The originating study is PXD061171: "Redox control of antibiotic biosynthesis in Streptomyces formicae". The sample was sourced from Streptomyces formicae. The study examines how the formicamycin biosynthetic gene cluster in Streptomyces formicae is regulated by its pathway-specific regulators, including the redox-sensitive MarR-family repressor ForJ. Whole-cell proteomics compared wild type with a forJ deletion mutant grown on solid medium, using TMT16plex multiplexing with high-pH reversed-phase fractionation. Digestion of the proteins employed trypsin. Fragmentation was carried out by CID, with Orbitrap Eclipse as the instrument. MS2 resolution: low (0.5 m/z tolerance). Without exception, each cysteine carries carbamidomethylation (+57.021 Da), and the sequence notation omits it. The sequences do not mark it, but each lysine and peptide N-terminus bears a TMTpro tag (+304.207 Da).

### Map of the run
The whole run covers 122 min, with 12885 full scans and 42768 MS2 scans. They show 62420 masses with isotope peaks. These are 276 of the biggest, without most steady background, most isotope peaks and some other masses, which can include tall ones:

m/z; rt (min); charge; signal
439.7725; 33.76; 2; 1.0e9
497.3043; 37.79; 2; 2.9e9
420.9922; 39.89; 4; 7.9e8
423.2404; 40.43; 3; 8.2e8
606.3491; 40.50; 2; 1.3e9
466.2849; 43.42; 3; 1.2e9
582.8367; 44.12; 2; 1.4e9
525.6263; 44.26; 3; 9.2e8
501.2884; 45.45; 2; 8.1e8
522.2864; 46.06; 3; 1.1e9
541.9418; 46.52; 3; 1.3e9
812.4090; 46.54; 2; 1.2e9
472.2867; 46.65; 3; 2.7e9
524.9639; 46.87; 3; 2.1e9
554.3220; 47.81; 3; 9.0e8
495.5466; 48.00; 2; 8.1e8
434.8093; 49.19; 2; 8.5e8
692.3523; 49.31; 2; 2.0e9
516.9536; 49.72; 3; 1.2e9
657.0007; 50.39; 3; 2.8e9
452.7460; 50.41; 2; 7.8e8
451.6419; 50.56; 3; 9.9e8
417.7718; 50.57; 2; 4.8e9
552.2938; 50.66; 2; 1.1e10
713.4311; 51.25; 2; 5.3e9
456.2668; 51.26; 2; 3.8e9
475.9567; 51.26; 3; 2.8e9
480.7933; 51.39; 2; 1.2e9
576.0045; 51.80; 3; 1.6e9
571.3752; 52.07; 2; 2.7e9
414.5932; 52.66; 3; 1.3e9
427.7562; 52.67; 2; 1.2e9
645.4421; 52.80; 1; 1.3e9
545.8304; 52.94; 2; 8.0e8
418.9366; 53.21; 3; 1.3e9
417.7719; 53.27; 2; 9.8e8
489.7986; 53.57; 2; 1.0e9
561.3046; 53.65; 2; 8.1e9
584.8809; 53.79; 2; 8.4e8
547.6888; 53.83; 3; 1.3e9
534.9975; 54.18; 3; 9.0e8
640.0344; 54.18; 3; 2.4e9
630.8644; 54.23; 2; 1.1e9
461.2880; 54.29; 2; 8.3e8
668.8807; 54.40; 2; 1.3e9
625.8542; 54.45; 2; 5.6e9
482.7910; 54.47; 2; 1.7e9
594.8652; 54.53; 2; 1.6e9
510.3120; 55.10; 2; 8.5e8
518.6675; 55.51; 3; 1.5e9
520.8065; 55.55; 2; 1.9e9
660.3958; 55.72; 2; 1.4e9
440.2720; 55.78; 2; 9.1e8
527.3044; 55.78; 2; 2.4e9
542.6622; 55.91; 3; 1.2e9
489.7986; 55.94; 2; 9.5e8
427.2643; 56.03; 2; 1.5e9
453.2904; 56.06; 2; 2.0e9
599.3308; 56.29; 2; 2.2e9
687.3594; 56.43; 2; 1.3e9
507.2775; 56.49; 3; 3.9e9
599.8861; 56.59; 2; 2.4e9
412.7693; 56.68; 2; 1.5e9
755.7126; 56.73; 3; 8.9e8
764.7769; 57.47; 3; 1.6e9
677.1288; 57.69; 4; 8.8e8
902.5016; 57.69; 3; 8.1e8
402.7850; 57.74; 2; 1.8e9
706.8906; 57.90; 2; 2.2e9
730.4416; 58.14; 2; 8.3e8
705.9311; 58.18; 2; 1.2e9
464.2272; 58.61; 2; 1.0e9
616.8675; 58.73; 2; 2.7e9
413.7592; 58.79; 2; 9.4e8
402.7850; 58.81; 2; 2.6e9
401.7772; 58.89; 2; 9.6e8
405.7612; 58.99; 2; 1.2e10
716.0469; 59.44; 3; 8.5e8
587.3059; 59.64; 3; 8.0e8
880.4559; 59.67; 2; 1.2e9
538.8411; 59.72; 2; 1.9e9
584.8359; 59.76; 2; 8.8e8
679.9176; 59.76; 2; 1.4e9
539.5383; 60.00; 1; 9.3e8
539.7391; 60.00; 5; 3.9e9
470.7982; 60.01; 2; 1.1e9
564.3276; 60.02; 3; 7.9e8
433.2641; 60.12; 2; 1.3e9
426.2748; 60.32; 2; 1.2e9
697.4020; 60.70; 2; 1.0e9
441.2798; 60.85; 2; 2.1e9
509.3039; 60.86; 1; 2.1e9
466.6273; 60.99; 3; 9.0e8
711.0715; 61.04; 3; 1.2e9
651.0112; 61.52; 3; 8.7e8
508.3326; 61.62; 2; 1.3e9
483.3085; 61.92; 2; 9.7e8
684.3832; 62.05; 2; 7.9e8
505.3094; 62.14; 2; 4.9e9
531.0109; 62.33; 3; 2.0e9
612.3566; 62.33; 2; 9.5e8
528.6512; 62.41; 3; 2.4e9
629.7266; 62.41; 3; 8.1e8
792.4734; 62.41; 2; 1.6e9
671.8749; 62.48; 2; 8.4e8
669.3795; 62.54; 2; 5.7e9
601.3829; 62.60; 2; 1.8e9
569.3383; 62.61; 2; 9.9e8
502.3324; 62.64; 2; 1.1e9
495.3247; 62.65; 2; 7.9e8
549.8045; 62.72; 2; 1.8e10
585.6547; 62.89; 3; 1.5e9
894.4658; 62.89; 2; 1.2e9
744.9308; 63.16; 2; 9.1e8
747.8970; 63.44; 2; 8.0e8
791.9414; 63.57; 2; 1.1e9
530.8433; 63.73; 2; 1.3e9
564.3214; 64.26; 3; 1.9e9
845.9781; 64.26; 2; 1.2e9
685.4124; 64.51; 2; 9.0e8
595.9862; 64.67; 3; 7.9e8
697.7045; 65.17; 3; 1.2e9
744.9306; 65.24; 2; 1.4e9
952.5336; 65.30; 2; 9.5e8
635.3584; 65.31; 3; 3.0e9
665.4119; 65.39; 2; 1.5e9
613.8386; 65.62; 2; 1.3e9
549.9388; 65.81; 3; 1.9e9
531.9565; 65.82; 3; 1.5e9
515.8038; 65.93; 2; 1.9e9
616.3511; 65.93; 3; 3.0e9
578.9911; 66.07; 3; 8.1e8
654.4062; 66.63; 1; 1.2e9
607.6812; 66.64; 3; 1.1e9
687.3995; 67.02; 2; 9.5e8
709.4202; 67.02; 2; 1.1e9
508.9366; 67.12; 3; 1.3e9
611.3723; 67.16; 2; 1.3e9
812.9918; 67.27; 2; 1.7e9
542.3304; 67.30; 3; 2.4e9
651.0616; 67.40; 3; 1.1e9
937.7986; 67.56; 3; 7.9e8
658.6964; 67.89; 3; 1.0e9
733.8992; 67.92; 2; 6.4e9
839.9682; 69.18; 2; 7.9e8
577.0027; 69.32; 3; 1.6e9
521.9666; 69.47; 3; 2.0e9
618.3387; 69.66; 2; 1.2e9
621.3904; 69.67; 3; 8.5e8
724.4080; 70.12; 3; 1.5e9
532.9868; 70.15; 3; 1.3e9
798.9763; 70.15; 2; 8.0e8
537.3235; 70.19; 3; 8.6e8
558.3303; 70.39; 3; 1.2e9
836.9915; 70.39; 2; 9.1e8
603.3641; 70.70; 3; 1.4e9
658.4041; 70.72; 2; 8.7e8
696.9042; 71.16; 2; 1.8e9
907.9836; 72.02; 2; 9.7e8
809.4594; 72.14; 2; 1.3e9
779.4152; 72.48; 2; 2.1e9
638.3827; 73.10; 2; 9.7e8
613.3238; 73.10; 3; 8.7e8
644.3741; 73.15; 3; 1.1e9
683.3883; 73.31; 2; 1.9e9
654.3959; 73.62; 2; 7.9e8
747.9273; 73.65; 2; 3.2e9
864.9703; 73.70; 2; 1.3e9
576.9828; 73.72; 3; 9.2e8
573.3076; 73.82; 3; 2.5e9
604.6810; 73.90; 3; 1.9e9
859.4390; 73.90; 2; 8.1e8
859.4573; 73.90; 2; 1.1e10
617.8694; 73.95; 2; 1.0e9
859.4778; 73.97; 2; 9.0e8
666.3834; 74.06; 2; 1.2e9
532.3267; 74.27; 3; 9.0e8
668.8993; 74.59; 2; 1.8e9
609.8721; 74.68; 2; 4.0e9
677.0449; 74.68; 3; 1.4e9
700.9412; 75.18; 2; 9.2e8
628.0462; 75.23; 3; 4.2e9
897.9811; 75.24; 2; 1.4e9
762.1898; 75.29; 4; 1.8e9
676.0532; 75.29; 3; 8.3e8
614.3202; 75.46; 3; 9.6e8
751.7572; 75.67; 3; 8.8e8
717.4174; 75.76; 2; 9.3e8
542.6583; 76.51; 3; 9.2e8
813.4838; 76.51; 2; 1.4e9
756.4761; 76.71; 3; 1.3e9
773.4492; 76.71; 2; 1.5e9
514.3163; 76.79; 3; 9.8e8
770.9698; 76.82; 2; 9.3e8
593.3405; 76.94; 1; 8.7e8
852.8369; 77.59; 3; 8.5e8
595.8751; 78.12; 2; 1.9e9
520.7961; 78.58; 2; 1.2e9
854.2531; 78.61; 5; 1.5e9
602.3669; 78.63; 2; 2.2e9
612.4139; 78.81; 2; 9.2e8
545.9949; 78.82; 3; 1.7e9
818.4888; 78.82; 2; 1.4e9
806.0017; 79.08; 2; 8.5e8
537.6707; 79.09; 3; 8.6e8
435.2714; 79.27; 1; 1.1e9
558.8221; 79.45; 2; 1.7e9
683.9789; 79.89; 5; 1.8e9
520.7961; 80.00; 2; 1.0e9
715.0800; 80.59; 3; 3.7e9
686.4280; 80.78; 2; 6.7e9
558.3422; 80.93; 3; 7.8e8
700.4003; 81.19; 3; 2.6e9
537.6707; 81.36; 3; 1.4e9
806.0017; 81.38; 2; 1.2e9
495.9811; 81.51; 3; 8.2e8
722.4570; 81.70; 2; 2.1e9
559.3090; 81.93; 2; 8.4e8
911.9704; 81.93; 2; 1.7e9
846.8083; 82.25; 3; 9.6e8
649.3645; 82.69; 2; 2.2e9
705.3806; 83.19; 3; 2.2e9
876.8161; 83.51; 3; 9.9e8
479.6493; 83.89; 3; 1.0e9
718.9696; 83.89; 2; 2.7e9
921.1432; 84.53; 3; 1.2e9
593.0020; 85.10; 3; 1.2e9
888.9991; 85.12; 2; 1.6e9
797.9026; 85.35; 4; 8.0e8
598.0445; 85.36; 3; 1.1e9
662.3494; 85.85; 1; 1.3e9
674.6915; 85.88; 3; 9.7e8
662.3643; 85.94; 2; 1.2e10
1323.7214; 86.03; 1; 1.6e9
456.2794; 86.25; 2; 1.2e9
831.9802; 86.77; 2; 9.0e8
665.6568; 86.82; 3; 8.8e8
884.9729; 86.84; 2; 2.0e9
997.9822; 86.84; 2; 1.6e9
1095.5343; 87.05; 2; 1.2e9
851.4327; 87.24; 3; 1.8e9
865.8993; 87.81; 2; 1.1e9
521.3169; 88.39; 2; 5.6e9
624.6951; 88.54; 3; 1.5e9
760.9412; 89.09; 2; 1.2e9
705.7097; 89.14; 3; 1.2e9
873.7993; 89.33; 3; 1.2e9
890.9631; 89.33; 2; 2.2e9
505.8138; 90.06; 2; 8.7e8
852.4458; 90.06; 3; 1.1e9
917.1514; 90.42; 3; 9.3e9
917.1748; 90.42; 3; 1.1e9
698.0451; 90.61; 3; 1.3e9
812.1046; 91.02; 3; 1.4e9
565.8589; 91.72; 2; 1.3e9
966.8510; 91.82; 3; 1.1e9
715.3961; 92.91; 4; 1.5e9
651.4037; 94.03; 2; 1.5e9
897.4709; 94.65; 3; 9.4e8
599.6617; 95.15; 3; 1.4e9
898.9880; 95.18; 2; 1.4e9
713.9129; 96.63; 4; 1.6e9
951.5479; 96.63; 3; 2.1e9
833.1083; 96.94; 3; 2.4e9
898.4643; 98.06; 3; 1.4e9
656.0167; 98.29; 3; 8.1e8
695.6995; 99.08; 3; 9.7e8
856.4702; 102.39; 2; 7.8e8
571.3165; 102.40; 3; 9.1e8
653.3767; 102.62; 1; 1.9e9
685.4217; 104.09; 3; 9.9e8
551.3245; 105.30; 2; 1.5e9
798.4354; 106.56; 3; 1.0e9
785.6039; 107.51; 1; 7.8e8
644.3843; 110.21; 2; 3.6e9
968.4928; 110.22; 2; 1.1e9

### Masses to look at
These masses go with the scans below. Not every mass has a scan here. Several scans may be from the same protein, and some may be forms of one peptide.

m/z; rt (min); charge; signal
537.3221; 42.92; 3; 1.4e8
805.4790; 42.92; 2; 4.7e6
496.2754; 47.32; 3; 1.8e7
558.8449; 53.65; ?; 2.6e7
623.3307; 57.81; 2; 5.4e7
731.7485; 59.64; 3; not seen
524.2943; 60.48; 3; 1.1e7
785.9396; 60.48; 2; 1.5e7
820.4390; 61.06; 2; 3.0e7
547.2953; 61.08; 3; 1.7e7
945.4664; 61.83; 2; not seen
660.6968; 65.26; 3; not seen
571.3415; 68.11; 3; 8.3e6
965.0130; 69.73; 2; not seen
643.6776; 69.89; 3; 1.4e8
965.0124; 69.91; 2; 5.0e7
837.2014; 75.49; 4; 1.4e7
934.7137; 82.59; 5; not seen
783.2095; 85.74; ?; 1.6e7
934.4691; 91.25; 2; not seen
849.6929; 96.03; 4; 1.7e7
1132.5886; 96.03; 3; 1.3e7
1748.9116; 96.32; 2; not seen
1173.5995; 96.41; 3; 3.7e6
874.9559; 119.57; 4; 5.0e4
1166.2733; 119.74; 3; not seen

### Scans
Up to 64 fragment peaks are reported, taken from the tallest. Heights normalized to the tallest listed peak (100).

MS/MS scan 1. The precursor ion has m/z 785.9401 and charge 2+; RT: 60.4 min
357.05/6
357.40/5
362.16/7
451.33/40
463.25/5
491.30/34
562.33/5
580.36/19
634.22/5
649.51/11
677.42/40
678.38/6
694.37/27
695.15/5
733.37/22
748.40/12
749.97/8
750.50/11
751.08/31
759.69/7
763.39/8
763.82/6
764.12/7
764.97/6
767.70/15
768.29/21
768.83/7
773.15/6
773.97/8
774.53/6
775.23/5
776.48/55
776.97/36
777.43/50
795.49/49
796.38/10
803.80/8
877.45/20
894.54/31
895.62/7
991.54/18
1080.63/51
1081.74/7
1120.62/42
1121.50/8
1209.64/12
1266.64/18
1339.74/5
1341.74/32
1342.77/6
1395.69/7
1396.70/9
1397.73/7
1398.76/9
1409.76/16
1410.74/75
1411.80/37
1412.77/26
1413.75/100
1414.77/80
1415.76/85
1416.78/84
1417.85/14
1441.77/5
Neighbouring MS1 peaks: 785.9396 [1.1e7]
Peaks accounted for:
mz,ion
362.16,b1
451.33,y1
463.25,a2
491.30,b2
562.33,y2-18
580.36,y2
649.51,a3
677.42,b3
678.38,b3 13C
694.37,y3
748.40,a4
776.48,b4
776.97,parent-18^2
795.49,y4
796.38,y4 13C
877.45,b5
894.54,y5
895.62,y5 13C
991.54,b6
1080.63,y6
1081.74,y6 13C
1120.62,b7
1121.50,b7 13C
1209.64,y7
Ranking:
1. GEWVTNEK (99%)

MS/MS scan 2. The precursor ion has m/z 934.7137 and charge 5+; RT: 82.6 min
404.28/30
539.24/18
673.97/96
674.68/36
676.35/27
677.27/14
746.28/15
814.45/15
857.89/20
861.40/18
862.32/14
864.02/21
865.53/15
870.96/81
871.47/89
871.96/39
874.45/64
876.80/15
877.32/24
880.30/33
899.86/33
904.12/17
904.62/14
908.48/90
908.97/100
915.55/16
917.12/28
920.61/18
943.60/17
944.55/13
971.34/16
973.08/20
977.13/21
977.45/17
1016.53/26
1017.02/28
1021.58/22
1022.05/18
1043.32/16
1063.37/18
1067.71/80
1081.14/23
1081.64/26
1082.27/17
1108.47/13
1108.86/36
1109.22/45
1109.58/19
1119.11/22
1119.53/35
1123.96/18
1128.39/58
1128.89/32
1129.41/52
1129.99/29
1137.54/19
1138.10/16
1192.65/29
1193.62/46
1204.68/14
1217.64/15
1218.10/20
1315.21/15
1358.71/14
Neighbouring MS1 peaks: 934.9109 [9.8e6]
Peaks accounted for:
mz,ion
404.28,b1
673.97,b8^2
814.45,b11^2
857.89,y21^3
864.02,b12^2
870.96,y14^2 or y22-18^3
920.61,b13^2
973.08,y16^2
977.13,b23^3
1016.53,y17^2
1081.14,y18^2
1108.47,y29^3
1137.54,y19^2
1193.62,b30^3
1204.68,y8
1218.10,y20^2
Ranking:
1. VPGSKPGDPALVLSNGHCLESGFPGPGEVLVNKPSSR with an M+1 precursor (75%)
2. VPGSKPGDPALVLSN(+0.98)GHCLESGFPGPGEVLVNKPSSR (15%)
A deamidated peptide is hard to tell from a heavier isotope of the unmodified one.

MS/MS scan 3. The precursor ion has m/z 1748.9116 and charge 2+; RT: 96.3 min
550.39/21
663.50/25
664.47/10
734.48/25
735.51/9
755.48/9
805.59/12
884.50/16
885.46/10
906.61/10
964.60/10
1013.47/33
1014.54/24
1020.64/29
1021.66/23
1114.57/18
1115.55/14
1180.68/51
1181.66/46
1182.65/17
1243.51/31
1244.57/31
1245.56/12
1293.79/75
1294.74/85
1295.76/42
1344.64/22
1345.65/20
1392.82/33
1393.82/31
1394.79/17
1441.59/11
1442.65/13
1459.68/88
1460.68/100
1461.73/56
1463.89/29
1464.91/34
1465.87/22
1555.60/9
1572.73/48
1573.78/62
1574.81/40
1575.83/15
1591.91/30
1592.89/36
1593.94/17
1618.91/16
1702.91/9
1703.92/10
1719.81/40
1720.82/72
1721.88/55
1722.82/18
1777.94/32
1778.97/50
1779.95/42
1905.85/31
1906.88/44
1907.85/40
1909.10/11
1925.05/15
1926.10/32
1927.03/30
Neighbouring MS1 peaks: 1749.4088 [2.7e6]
Peaks accounted for:
mz,ion
550.39,y2
663.50,y3
664.47,y3 13C
734.48,y4
735.51,y4 13C
755.48,b4
805.59,y5
884.50,b5
885.46,b5 13C
906.61,y6
1013.47,b6
1014.54,b6 13C
1020.64,y8
1021.66,y8 13C
1114.57,b7
1115.55,b7 13C
1180.68,y9
1181.66,y9 13C
1243.51,b8
1244.57,b8 13C
1293.79,y10
1344.64,b9
1345.65,b9 13C
1392.82,y11
1393.82,y11 13C
1441.59,b10-18
1442.65,b10-17
1459.68,b10
1460.68,b10 13C
1463.89,y12
1572.73,b11
1591.91,y13
1592.89,y13 13C
1702.91,y14-18
1719.81,b12
1720.82,y14
1721.88,y14 13C
1777.94,y15
1905.85,b14
1906.88,b14 13C
1925.05,y16
Ranking:
1. TTFTEETETDLFGEQAVLCGGTAALVK (99%)

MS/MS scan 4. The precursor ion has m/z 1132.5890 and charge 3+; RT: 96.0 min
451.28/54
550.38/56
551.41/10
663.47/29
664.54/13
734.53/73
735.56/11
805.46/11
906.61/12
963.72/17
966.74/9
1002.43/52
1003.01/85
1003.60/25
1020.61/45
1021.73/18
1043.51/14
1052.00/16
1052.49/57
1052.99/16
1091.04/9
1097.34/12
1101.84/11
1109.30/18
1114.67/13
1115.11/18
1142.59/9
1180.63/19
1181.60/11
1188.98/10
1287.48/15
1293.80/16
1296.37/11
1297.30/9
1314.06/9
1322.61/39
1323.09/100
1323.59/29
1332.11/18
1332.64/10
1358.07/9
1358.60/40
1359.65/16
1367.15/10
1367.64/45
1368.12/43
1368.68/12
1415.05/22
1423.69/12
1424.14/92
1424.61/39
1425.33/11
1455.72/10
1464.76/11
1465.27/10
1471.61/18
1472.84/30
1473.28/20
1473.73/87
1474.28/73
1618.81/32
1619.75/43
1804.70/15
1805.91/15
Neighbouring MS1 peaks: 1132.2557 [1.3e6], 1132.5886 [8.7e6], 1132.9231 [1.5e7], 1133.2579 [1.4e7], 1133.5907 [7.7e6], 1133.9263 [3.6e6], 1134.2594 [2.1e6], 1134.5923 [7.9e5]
Relative to scan 3, this peptide measures about 101.06 Da lighter. The peaks in common include scan 3's y2, y3, y4, y5, y6, y8, y9 and y10. Moved by the same mass: that scan's b8 to 1142.59 (b7 here), b10 to 1358.60 (b9 here), b11 to 1471.61 (b10 here), b12 to 1618.81 (b11 here), b14 to 1804.70 (b13 here).
Peaks accounted for:
mz,ion
451.28,y1
550.38,y2
551.41,y2 13C
663.47,y3
664.54,y3 13C
734.53,y4
735.56,y4 13C
805.46,y5
906.61,y6
963.72,y7
1002.43,b15^2
1020.61,y8
1021.73,y8 13C
1052.49,b16^2
1142.59,b7
1180.63,y9
1181.60,y9 13C
1188.98,b18^2
1293.80,y10
1296.37,b21^2
1322.61,b22-18^2
1332.11,b22^2
1358.60,b9
1359.65,b9 13C
1367.64,b23^2
1424.14,b24^2
1471.61,b10
1473.28,b25^2
1618.81,b11
1804.70,b13
Ranking:
1. TFTEETETDLFGEQAVLCGGTAALVK (99%)

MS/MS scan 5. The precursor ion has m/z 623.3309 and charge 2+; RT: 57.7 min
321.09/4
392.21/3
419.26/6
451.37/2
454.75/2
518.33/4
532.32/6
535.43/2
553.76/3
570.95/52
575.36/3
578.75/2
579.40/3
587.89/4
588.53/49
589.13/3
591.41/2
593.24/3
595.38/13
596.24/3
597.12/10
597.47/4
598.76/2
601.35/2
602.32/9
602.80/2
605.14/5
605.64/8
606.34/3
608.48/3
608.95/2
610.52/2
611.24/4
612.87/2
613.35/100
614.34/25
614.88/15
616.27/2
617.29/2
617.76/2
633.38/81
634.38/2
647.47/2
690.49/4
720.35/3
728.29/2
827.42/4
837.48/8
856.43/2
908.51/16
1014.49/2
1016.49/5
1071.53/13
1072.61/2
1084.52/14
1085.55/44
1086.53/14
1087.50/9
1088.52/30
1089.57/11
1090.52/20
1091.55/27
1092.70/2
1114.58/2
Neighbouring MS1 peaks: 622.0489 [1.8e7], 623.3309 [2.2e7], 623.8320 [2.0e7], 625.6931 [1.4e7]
Peaks accounted for:
mz,ion
321.09,y2-17
392.21,y3-17
419.26,b1
518.33,b2
613.35,y5
616.27,b3-17
633.38,b3
634.38,b3 13C
690.49,b4
728.29,y6
827.42,y7
837.48,b5
908.51,b6
1071.53,b7
1072.61,b7 13C
Ranking:
1. NVDGFAYR (99%)

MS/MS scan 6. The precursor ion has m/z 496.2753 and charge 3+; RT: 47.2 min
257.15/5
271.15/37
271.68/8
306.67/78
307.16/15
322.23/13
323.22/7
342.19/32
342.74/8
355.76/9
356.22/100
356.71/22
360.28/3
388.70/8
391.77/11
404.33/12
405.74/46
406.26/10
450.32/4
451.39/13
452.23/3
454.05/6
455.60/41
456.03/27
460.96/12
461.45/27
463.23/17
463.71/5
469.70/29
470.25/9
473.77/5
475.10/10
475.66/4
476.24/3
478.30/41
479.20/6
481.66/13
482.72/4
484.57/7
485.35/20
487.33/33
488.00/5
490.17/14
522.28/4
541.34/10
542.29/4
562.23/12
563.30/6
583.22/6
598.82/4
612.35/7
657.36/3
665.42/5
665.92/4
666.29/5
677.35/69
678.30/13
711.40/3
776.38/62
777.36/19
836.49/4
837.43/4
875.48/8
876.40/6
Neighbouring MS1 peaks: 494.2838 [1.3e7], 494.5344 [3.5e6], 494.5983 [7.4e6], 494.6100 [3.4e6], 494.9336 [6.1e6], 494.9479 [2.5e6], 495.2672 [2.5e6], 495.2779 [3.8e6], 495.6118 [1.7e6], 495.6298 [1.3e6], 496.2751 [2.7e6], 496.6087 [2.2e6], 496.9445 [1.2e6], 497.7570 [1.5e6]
Peaks accounted for:
mz,ion
257.15,y2-17
271.15,b2^2
306.67,b3^2
356.22,b4^2
388.70,y7^2
404.33,b1
405.74,b5^2
463.23,b6^2
473.77,y9^2
487.33,y4-18
541.34,b2
562.23,y5
612.35,b3
677.35,y6
678.30,y6 13C
711.40,b4
776.38,y7
777.36,y7 13C
875.48,y8
Ranking:
1. VHAVVDGACVR (99%)

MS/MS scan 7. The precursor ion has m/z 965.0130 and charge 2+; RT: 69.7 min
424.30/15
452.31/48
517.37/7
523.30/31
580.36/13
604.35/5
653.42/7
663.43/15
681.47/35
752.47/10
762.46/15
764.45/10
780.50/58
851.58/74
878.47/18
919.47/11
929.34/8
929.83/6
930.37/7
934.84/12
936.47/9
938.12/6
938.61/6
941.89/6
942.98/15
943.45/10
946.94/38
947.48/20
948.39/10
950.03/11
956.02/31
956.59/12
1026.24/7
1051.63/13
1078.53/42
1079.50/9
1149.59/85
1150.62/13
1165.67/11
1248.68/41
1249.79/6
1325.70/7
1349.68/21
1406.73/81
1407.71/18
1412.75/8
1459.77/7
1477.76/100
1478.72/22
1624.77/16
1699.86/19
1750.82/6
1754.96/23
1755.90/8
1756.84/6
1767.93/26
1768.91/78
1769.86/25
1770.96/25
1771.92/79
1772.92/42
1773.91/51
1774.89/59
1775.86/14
Peaks accounted for:
mz,ion
424.30,a1
452.31,b1
517.37,y5
523.30,b2
580.36,b3
604.35,y6
653.42,a4
663.43,b4-18
681.47,b4
752.47,a5
762.46,b5-18
764.45,y7
780.50,b5
851.58,b6
878.47,y8
947.48,y9-18
948.39,y9-18 13C
956.02,parent-18^2
1051.63,b8
1078.53,y10
1079.50,y10 13C
1149.59,y11
1150.62,y11 13C
1165.67,b9
1248.68,y12
1249.79,y12 13C
1325.70,b10
1349.68,y13
1406.73,y14
1407.71,y14 13C
1412.75,b11
1459.77,y15-18
1477.76,y15
1478.72,y15 13C
1754.96,b15
1755.90,b15 13C
Ranking:
1. FAGTVALSNCSGSVVR (99%)

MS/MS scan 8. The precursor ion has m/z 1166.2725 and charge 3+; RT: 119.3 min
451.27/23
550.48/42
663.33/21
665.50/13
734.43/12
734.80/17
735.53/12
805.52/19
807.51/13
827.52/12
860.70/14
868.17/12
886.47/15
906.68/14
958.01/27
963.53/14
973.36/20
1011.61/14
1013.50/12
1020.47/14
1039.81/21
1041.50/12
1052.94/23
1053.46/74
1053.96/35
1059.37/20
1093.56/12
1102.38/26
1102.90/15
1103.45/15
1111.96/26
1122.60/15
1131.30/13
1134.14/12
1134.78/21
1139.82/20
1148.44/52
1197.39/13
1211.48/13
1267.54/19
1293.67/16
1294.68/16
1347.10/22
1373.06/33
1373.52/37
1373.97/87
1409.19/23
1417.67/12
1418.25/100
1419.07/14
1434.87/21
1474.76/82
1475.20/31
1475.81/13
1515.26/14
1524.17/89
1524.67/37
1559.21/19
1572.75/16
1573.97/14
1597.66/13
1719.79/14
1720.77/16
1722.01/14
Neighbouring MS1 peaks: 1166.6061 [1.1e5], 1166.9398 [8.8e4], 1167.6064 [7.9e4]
The same neutral mass as scan 3, in a different charge state, but 23 min later. The peaks in common include that scan's y2, y3, y4, y5, y6, y8, y10 and y14.
Peaks accounted for:
mz,ion
451.27,y1
550.48,y2
663.33,y3
734.43,y4
805.52,y5
906.68,y6
963.53,y7
1013.50,b6
1020.47,y8
1053.46,b16^2
1093.56,b17-18^2
1102.38,b17^2
1267.54,b20^2
1293.67,y10
1294.68,y10 13C
1347.10,b22^2
1373.06,b23-18^2
1417.67,b24^2
1524.17,b26^2
1572.75,b11
1719.79,b12
1720.77,y14
Ranking:
1. TTFTEETETDLFGEQAVLCGGTAALVK (90%)

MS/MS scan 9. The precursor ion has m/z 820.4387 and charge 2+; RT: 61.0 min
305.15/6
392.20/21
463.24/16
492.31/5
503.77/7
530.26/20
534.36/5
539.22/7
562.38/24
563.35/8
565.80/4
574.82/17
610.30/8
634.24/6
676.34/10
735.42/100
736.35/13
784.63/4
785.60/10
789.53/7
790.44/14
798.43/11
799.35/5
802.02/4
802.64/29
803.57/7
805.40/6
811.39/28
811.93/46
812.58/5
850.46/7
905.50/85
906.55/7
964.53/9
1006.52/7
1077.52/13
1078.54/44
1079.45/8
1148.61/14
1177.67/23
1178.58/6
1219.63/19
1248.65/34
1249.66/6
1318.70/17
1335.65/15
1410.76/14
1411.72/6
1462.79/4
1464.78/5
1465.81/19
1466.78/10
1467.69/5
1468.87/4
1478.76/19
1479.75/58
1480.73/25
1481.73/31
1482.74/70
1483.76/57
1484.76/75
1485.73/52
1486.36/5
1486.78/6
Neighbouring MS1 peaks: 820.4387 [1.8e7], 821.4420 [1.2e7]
Peaks accounted for:
mz,ion
305.15,y2-17
392.20,b1
463.24,b2
492.31,y4
534.36,a3
562.38,b3
563.35,y5
634.24,y6
676.34,b4
735.42,y7
736.35,y7 13C
790.44,b5
811.93,parent-18^2
850.46,y8
905.50,b6
906.55,b6 13C
964.53,y9
1006.52,b7
1077.52,b8
1078.54,y10
1079.45,y10 13C
1148.61,b9
1177.67,y11
1178.58,y11 13C
1219.63,b10
1248.65,y12
1249.66,y12 13C
1318.70,b11
1465.81,b12
1466.78,b12 13C
Ranking:
1. SAVNNDTAAAVFR (99%)

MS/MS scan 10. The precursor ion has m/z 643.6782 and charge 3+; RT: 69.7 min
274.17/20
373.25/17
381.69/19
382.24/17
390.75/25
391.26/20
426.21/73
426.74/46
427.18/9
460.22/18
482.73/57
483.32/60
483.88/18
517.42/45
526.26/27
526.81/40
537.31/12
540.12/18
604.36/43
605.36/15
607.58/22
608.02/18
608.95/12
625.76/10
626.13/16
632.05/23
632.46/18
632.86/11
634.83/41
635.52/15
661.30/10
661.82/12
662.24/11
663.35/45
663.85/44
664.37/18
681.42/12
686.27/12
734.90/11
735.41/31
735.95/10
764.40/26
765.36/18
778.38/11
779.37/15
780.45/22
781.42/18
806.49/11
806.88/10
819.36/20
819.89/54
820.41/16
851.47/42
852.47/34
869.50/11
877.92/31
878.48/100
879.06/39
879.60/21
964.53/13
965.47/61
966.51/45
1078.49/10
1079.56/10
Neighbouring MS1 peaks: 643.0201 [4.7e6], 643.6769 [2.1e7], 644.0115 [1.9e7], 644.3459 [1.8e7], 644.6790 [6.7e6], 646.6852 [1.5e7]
Same neutral mass as scan 7, at another charge and at about the same time. Recurring here: scan 7's b4, b5, b6, y5, y6, y7, y8 and y10.
Peaks accounted for:
mz,ion
274.17,y2
373.25,y3
460.22,y4
483.32,y9^2
517.42,y5
526.81,b8^2
540.12,y10^2
604.36,y6
605.36,y6 13C
663.35,b10^2 or b4-18
681.42,b4
735.41,b12^2
764.40,y7
779.37,b13^2
780.45,b5
851.47,b6
877.92,b15^2
878.48,y8
964.53,b7
965.47,y9
966.51,y9 13C
1078.49,y10
Ranking:
1. FAGTVALSNCSGSVVR (99%)

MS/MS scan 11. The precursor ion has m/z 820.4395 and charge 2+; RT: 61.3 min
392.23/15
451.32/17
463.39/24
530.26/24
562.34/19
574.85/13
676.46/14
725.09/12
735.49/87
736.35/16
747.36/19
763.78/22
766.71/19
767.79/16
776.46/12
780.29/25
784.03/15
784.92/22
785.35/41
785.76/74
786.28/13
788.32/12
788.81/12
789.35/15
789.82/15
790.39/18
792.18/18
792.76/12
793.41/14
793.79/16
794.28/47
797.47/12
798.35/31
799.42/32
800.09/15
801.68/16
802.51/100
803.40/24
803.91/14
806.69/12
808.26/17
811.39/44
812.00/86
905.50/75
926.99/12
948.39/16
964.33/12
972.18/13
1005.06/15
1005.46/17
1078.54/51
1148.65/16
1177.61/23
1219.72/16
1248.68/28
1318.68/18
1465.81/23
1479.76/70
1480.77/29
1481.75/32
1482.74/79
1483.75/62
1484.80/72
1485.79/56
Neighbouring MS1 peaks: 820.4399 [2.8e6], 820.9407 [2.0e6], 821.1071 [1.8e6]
The same precursor as scan 9 and at about the same time. The peaks in common include scan 9's b9, b10, b11, b12, y7, y10, y11 and y12.
Peaks accounted for:
mz,ion
392.23,b1
463.39,b2
562.34,b3
676.46,b4
735.49,y7
736.35,y7 13C
790.39,b5
811.39,parent-18^2
905.50,b6
1078.54,y10
1148.65,b9
1177.61,y11
1219.72,b10
1248.68,y12
1318.68,b11
1465.81,b12
Ranking:
1. SAVNNDTAAAVFR (99%)

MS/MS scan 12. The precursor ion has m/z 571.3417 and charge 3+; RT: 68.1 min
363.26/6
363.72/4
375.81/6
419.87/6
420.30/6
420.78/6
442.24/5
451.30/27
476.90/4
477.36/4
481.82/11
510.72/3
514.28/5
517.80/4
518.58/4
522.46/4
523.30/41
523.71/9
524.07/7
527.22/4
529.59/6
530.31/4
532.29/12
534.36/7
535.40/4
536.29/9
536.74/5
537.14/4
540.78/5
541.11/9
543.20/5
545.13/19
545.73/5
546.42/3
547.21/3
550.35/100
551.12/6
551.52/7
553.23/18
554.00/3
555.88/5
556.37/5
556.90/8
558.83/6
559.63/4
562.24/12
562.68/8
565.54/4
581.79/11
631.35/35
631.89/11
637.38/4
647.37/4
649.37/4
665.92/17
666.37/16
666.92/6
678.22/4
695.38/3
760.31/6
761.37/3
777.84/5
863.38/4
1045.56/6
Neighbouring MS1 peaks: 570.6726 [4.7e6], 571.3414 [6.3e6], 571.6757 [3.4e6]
Peaks accounted for:
mz,ion
451.30,y1
477.36,a2
481.82,b7^2
523.30,b8-18^2
532.29,b8^2 or y2-18
550.35,y2
581.79,b9^2
631.35,b10^2 or y3-18
649.37,y3
863.38,b6
Ranking:
1. SLADDGVTVVK (99%)

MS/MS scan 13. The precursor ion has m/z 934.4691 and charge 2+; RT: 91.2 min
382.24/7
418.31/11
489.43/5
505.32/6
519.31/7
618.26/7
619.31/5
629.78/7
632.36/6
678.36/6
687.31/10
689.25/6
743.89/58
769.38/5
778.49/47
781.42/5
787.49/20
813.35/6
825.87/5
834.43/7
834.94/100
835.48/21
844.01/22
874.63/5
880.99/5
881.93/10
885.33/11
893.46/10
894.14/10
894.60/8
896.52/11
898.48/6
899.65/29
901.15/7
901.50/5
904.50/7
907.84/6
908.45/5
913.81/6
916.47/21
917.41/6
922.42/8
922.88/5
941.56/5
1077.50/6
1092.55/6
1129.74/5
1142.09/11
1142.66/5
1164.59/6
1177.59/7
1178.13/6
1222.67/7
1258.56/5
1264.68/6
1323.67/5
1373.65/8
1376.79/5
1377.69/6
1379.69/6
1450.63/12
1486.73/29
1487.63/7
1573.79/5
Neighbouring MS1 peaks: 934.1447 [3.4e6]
Peaks accounted for:
mz,ion
382.24,y3
418.31,b1
489.43,b2
941.56,b6
1258.56,b9
1373.65,b10
1379.69,y12
1450.63,y13
1486.73,b11
1487.63,b11 13C
1573.79,b12
Ranking:
1. IAYGTMTDTDISLY (90%)

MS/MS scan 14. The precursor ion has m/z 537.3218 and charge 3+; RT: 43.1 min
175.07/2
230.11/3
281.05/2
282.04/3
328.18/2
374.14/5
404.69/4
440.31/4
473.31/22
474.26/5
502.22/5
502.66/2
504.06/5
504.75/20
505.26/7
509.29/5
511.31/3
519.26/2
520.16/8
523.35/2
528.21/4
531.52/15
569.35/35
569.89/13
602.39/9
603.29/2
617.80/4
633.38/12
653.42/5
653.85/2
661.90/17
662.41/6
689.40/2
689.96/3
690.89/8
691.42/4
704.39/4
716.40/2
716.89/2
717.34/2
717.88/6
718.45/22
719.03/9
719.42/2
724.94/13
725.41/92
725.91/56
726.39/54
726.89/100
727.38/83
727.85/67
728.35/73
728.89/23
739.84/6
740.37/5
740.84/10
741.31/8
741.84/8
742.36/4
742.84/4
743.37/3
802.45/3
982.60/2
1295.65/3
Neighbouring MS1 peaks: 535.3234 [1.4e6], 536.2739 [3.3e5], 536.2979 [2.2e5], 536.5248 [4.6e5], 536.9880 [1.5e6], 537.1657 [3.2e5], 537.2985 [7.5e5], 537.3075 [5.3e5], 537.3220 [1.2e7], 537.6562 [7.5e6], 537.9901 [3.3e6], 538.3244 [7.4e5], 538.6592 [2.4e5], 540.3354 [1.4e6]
Peaks accounted for:
mz,ion
175.07,y1
328.18,y3-17
440.31,b3^2
473.31,y4
474.26,y4 13C
504.75,b4^2
531.52,parent-18^3
569.35,b5^2
602.39,y5
603.29,y5 13C
617.80,y8^2
633.38,b6^2
661.90,b7^2
718.45,b8^2
802.45,y7
Ranking:
1. AKAEEQGLR (90%)

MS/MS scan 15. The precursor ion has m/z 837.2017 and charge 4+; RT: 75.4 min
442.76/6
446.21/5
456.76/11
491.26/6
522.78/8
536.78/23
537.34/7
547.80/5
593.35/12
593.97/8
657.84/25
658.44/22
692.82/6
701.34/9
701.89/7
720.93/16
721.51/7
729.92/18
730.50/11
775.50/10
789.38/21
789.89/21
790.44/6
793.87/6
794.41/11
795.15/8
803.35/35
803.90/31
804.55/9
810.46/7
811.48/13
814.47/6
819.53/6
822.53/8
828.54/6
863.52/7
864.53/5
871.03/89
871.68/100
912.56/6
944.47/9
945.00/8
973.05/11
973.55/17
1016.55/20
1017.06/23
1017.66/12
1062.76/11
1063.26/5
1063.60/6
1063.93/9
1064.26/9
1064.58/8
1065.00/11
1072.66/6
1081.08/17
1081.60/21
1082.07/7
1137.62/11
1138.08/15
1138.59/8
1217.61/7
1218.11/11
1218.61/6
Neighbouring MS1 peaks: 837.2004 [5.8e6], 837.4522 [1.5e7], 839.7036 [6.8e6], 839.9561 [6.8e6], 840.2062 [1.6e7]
Peaks accounted for:
mz,ion
446.21,y4
456.76,b6^2
536.78,b7^2
593.35,b8^2
657.84,b9^2
701.34,b10^2 or b4-17
729.92,b11^2
775.50,b5
803.35,b12^2
822.53,y13^2
871.03,y14^2
912.56,b6
944.47,y15^2
973.05,y16^2
1016.55,y17^2
1062.76,b18-18^2
1081.08,y18^2
1138.08,y19^2
1218.11,y20^2
Ranking:
1. VLSNGHCLESGFPGPGEVLVNKPSSR (90%)

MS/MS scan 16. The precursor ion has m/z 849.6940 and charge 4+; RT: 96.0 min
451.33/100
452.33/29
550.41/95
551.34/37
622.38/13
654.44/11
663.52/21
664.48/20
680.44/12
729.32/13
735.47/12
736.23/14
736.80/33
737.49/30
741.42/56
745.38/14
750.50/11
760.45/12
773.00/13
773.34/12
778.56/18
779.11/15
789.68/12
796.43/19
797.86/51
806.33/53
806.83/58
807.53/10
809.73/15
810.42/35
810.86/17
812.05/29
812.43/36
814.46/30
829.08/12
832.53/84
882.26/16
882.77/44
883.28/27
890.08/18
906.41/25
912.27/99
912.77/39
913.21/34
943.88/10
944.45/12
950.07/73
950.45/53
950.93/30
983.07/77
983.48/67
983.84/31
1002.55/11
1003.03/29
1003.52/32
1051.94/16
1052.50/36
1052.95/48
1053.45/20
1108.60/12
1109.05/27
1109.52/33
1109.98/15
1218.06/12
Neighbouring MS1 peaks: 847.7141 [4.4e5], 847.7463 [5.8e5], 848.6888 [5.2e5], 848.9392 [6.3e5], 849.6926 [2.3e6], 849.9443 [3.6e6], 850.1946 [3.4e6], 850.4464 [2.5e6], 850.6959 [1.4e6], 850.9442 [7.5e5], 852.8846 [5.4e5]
The same neutral mass as scan 4, at another charge and at about the same time. Recurring here: that scan's b16^2, y1, y2, y3 and y6.
Peaks accounted for:
mz,ion
451.33,y1
452.33,y1 13C
550.41,y2
551.34,y2 13C
654.44,b3
663.52,y3
796.43,y13^2
906.41,y6
1002.55,b15^2 or y8-18
1052.50,b16^2
1108.60,b17^2
Ranking:
1. TFTEETETDLFGEQAVLCGGTAALVK (90%)

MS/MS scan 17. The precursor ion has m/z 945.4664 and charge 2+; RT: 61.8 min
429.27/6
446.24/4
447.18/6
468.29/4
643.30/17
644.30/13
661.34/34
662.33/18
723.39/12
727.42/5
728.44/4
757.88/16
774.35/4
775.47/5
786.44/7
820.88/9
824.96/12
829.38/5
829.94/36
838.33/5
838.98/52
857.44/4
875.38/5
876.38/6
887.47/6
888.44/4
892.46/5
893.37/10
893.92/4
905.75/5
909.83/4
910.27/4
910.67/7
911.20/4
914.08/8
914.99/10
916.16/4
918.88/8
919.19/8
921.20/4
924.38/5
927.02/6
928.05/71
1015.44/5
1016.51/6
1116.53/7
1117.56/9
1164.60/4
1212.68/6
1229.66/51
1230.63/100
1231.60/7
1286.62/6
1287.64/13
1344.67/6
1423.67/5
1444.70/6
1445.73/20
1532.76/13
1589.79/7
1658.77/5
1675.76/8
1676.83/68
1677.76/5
Peaks accounted for:
mz,ion
446.24,y5
468.29,b1
643.30,y8-18
661.34,y8
662.33,y8 13C
727.42,b4
774.35,y9
857.44,y10-18
875.38,y10
887.47,b5
888.44,b5 13C
1015.44,b6
1116.53,b7
1212.68,b8-17
1229.66,b8
1286.62,b9
1444.70,b11
1658.77,b14-17
1675.76,b14
Ranking:
1. YTSACQTIGGTSGSPV (99%)

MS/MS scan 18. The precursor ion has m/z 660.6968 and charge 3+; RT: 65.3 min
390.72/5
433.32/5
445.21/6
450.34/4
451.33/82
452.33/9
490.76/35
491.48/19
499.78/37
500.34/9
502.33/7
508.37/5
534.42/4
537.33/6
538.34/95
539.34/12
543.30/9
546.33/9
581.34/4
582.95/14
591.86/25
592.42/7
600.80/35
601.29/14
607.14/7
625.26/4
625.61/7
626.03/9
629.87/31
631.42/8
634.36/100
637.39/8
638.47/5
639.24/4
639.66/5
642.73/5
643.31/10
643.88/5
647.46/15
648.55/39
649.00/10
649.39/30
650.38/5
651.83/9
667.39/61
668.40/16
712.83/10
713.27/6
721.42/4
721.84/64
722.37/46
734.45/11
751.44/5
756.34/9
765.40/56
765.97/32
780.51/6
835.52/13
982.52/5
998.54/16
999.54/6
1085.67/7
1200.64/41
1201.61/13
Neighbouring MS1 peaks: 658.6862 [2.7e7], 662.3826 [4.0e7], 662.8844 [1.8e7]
Peaks accounted for:
mz,ion
390.72,y4^2
451.33,y1
452.33,y1 13C
490.76,b6-18^2
499.78,b6^2
534.42,b7-18^2
538.34,y2
539.34,y2 13C
543.30,b7^2
546.33,b2
591.86,b8-18^2
600.80,b8^2
647.46,b3
648.55,b9-18^2
667.39,y3
668.40,y3 13C
712.83,b10-18^2
721.84,b10^2
734.45,b4
756.34,b11-18^2
765.40,b11^2
780.51,y4
835.52,b5
982.52,y6
998.54,b6
999.54,b6 13C
1085.67,b7
1200.64,b8
1201.61,b8 13C
Ranking:
1. QLTSTYSDIESK (99%)

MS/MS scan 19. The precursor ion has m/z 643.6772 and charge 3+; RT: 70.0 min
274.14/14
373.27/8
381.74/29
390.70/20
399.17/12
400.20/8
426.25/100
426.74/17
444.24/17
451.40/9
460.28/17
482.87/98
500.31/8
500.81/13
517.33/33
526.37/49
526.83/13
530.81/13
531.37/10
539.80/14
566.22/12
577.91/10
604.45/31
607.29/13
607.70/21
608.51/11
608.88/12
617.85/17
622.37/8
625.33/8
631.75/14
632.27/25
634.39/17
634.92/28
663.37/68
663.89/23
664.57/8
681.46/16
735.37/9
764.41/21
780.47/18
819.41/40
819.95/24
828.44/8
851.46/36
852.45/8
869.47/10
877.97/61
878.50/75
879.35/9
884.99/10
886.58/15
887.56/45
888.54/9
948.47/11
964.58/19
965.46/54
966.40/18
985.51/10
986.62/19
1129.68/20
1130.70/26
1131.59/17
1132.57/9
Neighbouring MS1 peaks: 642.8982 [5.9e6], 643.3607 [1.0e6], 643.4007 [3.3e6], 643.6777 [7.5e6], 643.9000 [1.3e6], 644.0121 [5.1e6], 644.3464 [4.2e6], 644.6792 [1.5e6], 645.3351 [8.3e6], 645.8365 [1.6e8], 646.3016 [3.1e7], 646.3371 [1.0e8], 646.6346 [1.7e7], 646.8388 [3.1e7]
Same neutral mass as scan 7, in a different charge state and at about the same time. Shared peaks include scan 7's b4, b5, b6, y5, y6 and y7.
Peaks accounted for:
mz,ion
274.14,y2
373.27,y3
426.25,b6^2
460.28,y4
482.87,b7^2 or y9^2
500.31,y5-17
517.33,y5
526.37,b8^2
539.80,y10^2
604.45,y6
663.37,b10^2 or b4-18
681.46,b4
735.37,b12^2
764.41,y7
780.47,b5
819.41,b14-18^2
828.44,b14^2
851.46,b6
852.45,b6 13C
877.97,b15^2
948.47,y9-17
964.58,b7
965.46,y9
966.40,y9 13C
Ranking:
1. FAGTVALSNCSGSVVR (99%)

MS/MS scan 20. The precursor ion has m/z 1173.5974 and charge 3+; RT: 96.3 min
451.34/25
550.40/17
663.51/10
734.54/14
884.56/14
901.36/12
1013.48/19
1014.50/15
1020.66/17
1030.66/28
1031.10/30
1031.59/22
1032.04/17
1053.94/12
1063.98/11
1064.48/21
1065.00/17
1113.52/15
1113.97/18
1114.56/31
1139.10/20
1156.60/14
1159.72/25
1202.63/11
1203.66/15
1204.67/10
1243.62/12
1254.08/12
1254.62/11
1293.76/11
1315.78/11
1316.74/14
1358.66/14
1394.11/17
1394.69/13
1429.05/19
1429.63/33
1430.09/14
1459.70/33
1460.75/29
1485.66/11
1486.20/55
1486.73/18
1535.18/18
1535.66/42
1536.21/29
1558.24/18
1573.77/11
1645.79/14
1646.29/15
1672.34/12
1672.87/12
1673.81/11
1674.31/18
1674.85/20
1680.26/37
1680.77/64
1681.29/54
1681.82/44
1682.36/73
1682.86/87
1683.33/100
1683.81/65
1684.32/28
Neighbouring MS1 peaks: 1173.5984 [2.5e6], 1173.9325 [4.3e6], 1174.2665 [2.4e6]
Peaks accounted for:
mz,ion
451.34,y1
550.40,y2
663.51,y3
734.54,y4
884.56,b5
1013.48,b6
1014.50,b6 13C
1020.66,y8
1030.66,y17^2
1064.48,b16^2
1113.97,b17^2
1114.56,b7
1243.62,b8
1254.08,y21^2
1293.76,y10
1429.05,b24^2
1459.70,b10
1460.75,b10 13C
1485.66,b25^2
1535.18,b26^2
Ranking:
1. TTFTEETETDLFGEQAVLCGGTAALVK + a sodium ion in place of a proton (+21.982 Da) (site open) (40%)

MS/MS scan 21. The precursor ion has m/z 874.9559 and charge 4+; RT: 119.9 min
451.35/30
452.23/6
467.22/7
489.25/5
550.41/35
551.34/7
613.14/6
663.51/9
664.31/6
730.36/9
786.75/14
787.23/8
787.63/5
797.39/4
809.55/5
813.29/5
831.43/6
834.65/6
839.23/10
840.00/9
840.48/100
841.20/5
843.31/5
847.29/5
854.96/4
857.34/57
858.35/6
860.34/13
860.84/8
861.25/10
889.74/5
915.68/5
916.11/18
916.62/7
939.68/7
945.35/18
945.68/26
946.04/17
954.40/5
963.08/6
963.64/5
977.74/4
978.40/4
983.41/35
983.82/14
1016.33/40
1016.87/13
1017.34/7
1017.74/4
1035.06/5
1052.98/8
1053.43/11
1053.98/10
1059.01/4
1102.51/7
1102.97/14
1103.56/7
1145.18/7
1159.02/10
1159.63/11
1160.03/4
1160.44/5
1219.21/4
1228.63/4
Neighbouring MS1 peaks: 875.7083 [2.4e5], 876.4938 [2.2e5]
Same neutral mass as scan 8, at another charge. The peaks in common include scan 8's b16^2, y1, y2, y3 and y7.
Peaks accounted for:
mz,ion
451.35,y1
452.23,y1 13C
550.41,y2
551.34,y2 13C
663.51,y3
730.36,b10^2
945.68,y7-18
963.08,y16^2
963.64,y7
1053.43,b16^2
1102.97,b17^2
1159.02,b18^2
Ranking:
1. TTFTEETETDLFGEQAVLCGGTAALVK (90%)

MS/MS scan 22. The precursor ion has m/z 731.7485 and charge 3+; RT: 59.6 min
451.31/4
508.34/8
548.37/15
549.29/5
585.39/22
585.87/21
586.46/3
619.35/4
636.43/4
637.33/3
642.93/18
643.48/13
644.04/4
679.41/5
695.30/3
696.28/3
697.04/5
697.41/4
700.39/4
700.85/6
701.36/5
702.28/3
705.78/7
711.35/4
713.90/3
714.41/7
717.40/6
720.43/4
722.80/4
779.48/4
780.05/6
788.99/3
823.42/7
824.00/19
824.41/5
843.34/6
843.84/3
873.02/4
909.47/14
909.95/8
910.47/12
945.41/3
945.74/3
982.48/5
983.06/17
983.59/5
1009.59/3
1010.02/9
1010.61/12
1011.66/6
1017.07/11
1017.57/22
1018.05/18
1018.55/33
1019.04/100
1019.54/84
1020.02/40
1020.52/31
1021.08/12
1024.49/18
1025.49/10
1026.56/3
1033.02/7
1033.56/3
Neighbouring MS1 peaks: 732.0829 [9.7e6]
Peaks accounted for:
mz,ion
451.31,y1
508.34,y2
548.37,b3
549.29,b3 13C
585.39,y5^2
619.35,y3-17
636.43,y3
642.93,y6^2
695.30,b4
700.39,y7^2
779.48,b9^2
909.47,b6 or y11^2
1024.49,b7
1025.49,b7 13C
Ranking:
1. AGDFVDDKTQGK (90%)

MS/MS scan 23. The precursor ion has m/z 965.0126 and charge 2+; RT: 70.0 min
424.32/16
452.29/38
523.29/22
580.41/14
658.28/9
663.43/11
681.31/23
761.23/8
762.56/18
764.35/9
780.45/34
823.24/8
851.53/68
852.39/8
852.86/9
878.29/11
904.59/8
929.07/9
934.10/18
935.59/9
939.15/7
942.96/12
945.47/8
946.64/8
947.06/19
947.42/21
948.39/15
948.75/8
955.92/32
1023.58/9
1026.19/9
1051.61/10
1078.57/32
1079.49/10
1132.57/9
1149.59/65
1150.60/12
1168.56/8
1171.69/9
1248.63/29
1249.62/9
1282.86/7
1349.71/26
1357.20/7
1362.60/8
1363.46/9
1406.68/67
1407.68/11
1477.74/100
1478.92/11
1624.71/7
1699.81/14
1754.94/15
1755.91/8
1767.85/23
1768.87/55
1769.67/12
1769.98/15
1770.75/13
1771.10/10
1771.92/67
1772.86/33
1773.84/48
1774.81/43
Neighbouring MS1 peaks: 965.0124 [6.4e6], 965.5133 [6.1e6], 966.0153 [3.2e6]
Same precursor as scan 7 and at about the same time. Shared peaks include scan 7's y7, y8, y10, y11, y12, y13, y14 and y15.
Peaks accounted for:
mz,ion
424.32,a1
452.29,b1
523.29,b2
580.41,b3
663.43,b4-18
681.31,b4
762.56,b5-18
764.35,y7
780.45,b5
851.53,b6
852.39,b6 13C
878.29,y8
947.42,y9-18
955.92,parent-18^2
1023.58,a8
1051.61,b8
1078.57,y10
1079.49,y10 13C
1132.57,y11-17
1149.59,y11
1150.60,y11 13C
1248.63,y12
1249.62,y12 13C
1349.71,y13
1406.68,y14
1407.68,y14 13C
1477.74,y15
1478.92,y15 13C
1754.94,b15
1755.91,b15 13C
Ranking:
1. FAGTVALSNCSGSVVR (99%)

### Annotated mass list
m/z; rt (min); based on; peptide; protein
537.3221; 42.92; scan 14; AKAEEQGLR; ilvC
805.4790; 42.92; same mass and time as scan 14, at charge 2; AKAEEQGLR; ilvC
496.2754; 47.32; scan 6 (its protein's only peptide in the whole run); VHAVVDGACVR; Putative lipoprotein (A0A291Q8D4) (rests on one peptide)
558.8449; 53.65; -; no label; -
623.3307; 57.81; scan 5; NVDGFAYR; Serine protease (A0A291QF06)
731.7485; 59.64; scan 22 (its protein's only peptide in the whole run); AGDFVDDKTQGK; Kanamycin biosynthetic protein (A0A291QJB8) (rests on one peptide)
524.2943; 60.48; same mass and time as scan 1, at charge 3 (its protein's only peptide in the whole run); GEWVTNEK; Polymerase nucleotidyl transferase domain-containing protein (A0A291Q626) (rests on one peptide)
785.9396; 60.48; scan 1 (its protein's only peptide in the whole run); GEWVTNEK; Polymerase nucleotidyl transferase domain-containing protein (A0A291Q626) (rests on one peptide)
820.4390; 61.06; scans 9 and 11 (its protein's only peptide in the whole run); SAVNNDTAAAVFR; Transcriptional regulator, TetR family (A0A291QDJ6) (rests on one peptide)
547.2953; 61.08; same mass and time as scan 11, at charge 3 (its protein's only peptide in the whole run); SAVNNDTAAAVFR; Transcriptional regulator, TetR family (A0A291QDJ6) (rests on one peptide)
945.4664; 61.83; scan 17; YTSACQTIGGTSGSPV; Serine protease (A0A291QF06)
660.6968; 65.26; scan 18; QLTSTYSDIESK; Serine protease (A0A291QF06)
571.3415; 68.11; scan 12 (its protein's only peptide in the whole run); SLADDGVTVVK; UDP-galactose-lipid carrier transferase (A0A291QHT6) (rests on one peptide)
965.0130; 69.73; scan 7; FAGTVALSNCSGSVVR; Serine protease (A0A291QF06)
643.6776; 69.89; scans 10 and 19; FAGTVALSNCSGSVVR; Serine protease (A0A291QF06)
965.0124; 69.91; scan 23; FAGTVALSNCSGSVVR; Serine protease (A0A291QF06)
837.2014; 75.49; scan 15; VLSNGHCLESGFPGPGEVLVNKPSSR; Serine protease (A0A291QF06)
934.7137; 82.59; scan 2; VPGSKPGDPALVLSNGHCLESGFPGPGEVLVNKPSSR with an M+1 precursor (uncertain); Serine protease (A0A291QF06)
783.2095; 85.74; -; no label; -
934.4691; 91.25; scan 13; IAYGTMTDTDISLY; Serine protease (A0A291QF06)
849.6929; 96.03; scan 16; TFTEETETDLFGEQAVLCGGTAALVK; ilvC
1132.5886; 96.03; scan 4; TFTEETETDLFGEQAVLCGGTAALVK; ilvC
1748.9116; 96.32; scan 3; TTFTEETETDLFGEQAVLCGGTAALVK; ilvC
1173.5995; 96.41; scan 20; TTFTEETETDLFGEQAVLCGGTAALVK plus a sodium ion in place of a proton (+21.982 Da), site not determined (only a guess); ilvC, if the peptide is right
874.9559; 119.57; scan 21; TTFTEETETDLFGEQAVLCGGTAALVK; ilvC
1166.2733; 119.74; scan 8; TTFTEETETDLFGEQAVLCGGTAALVK; ilvC

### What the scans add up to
- Scans 2, 5, 7, 10, 13, 15, 17, 18, 19 and 23: 7 peptides of Serine protease (KY5_5120, A0A291QF06). These scans cover residues 40-92, 112-137, 170-177 and 191-206 of its 283 residues.
- Scans 3, 4, 8, 14, 16 and 21: 3 peptides of Ketol-acid reductoisomerase (NADP(+)) (ilvC, A0ABY3WLM2). These scans cover residues 55-63 and 182-208 of its 333 residues. Scan 20 may belong here too.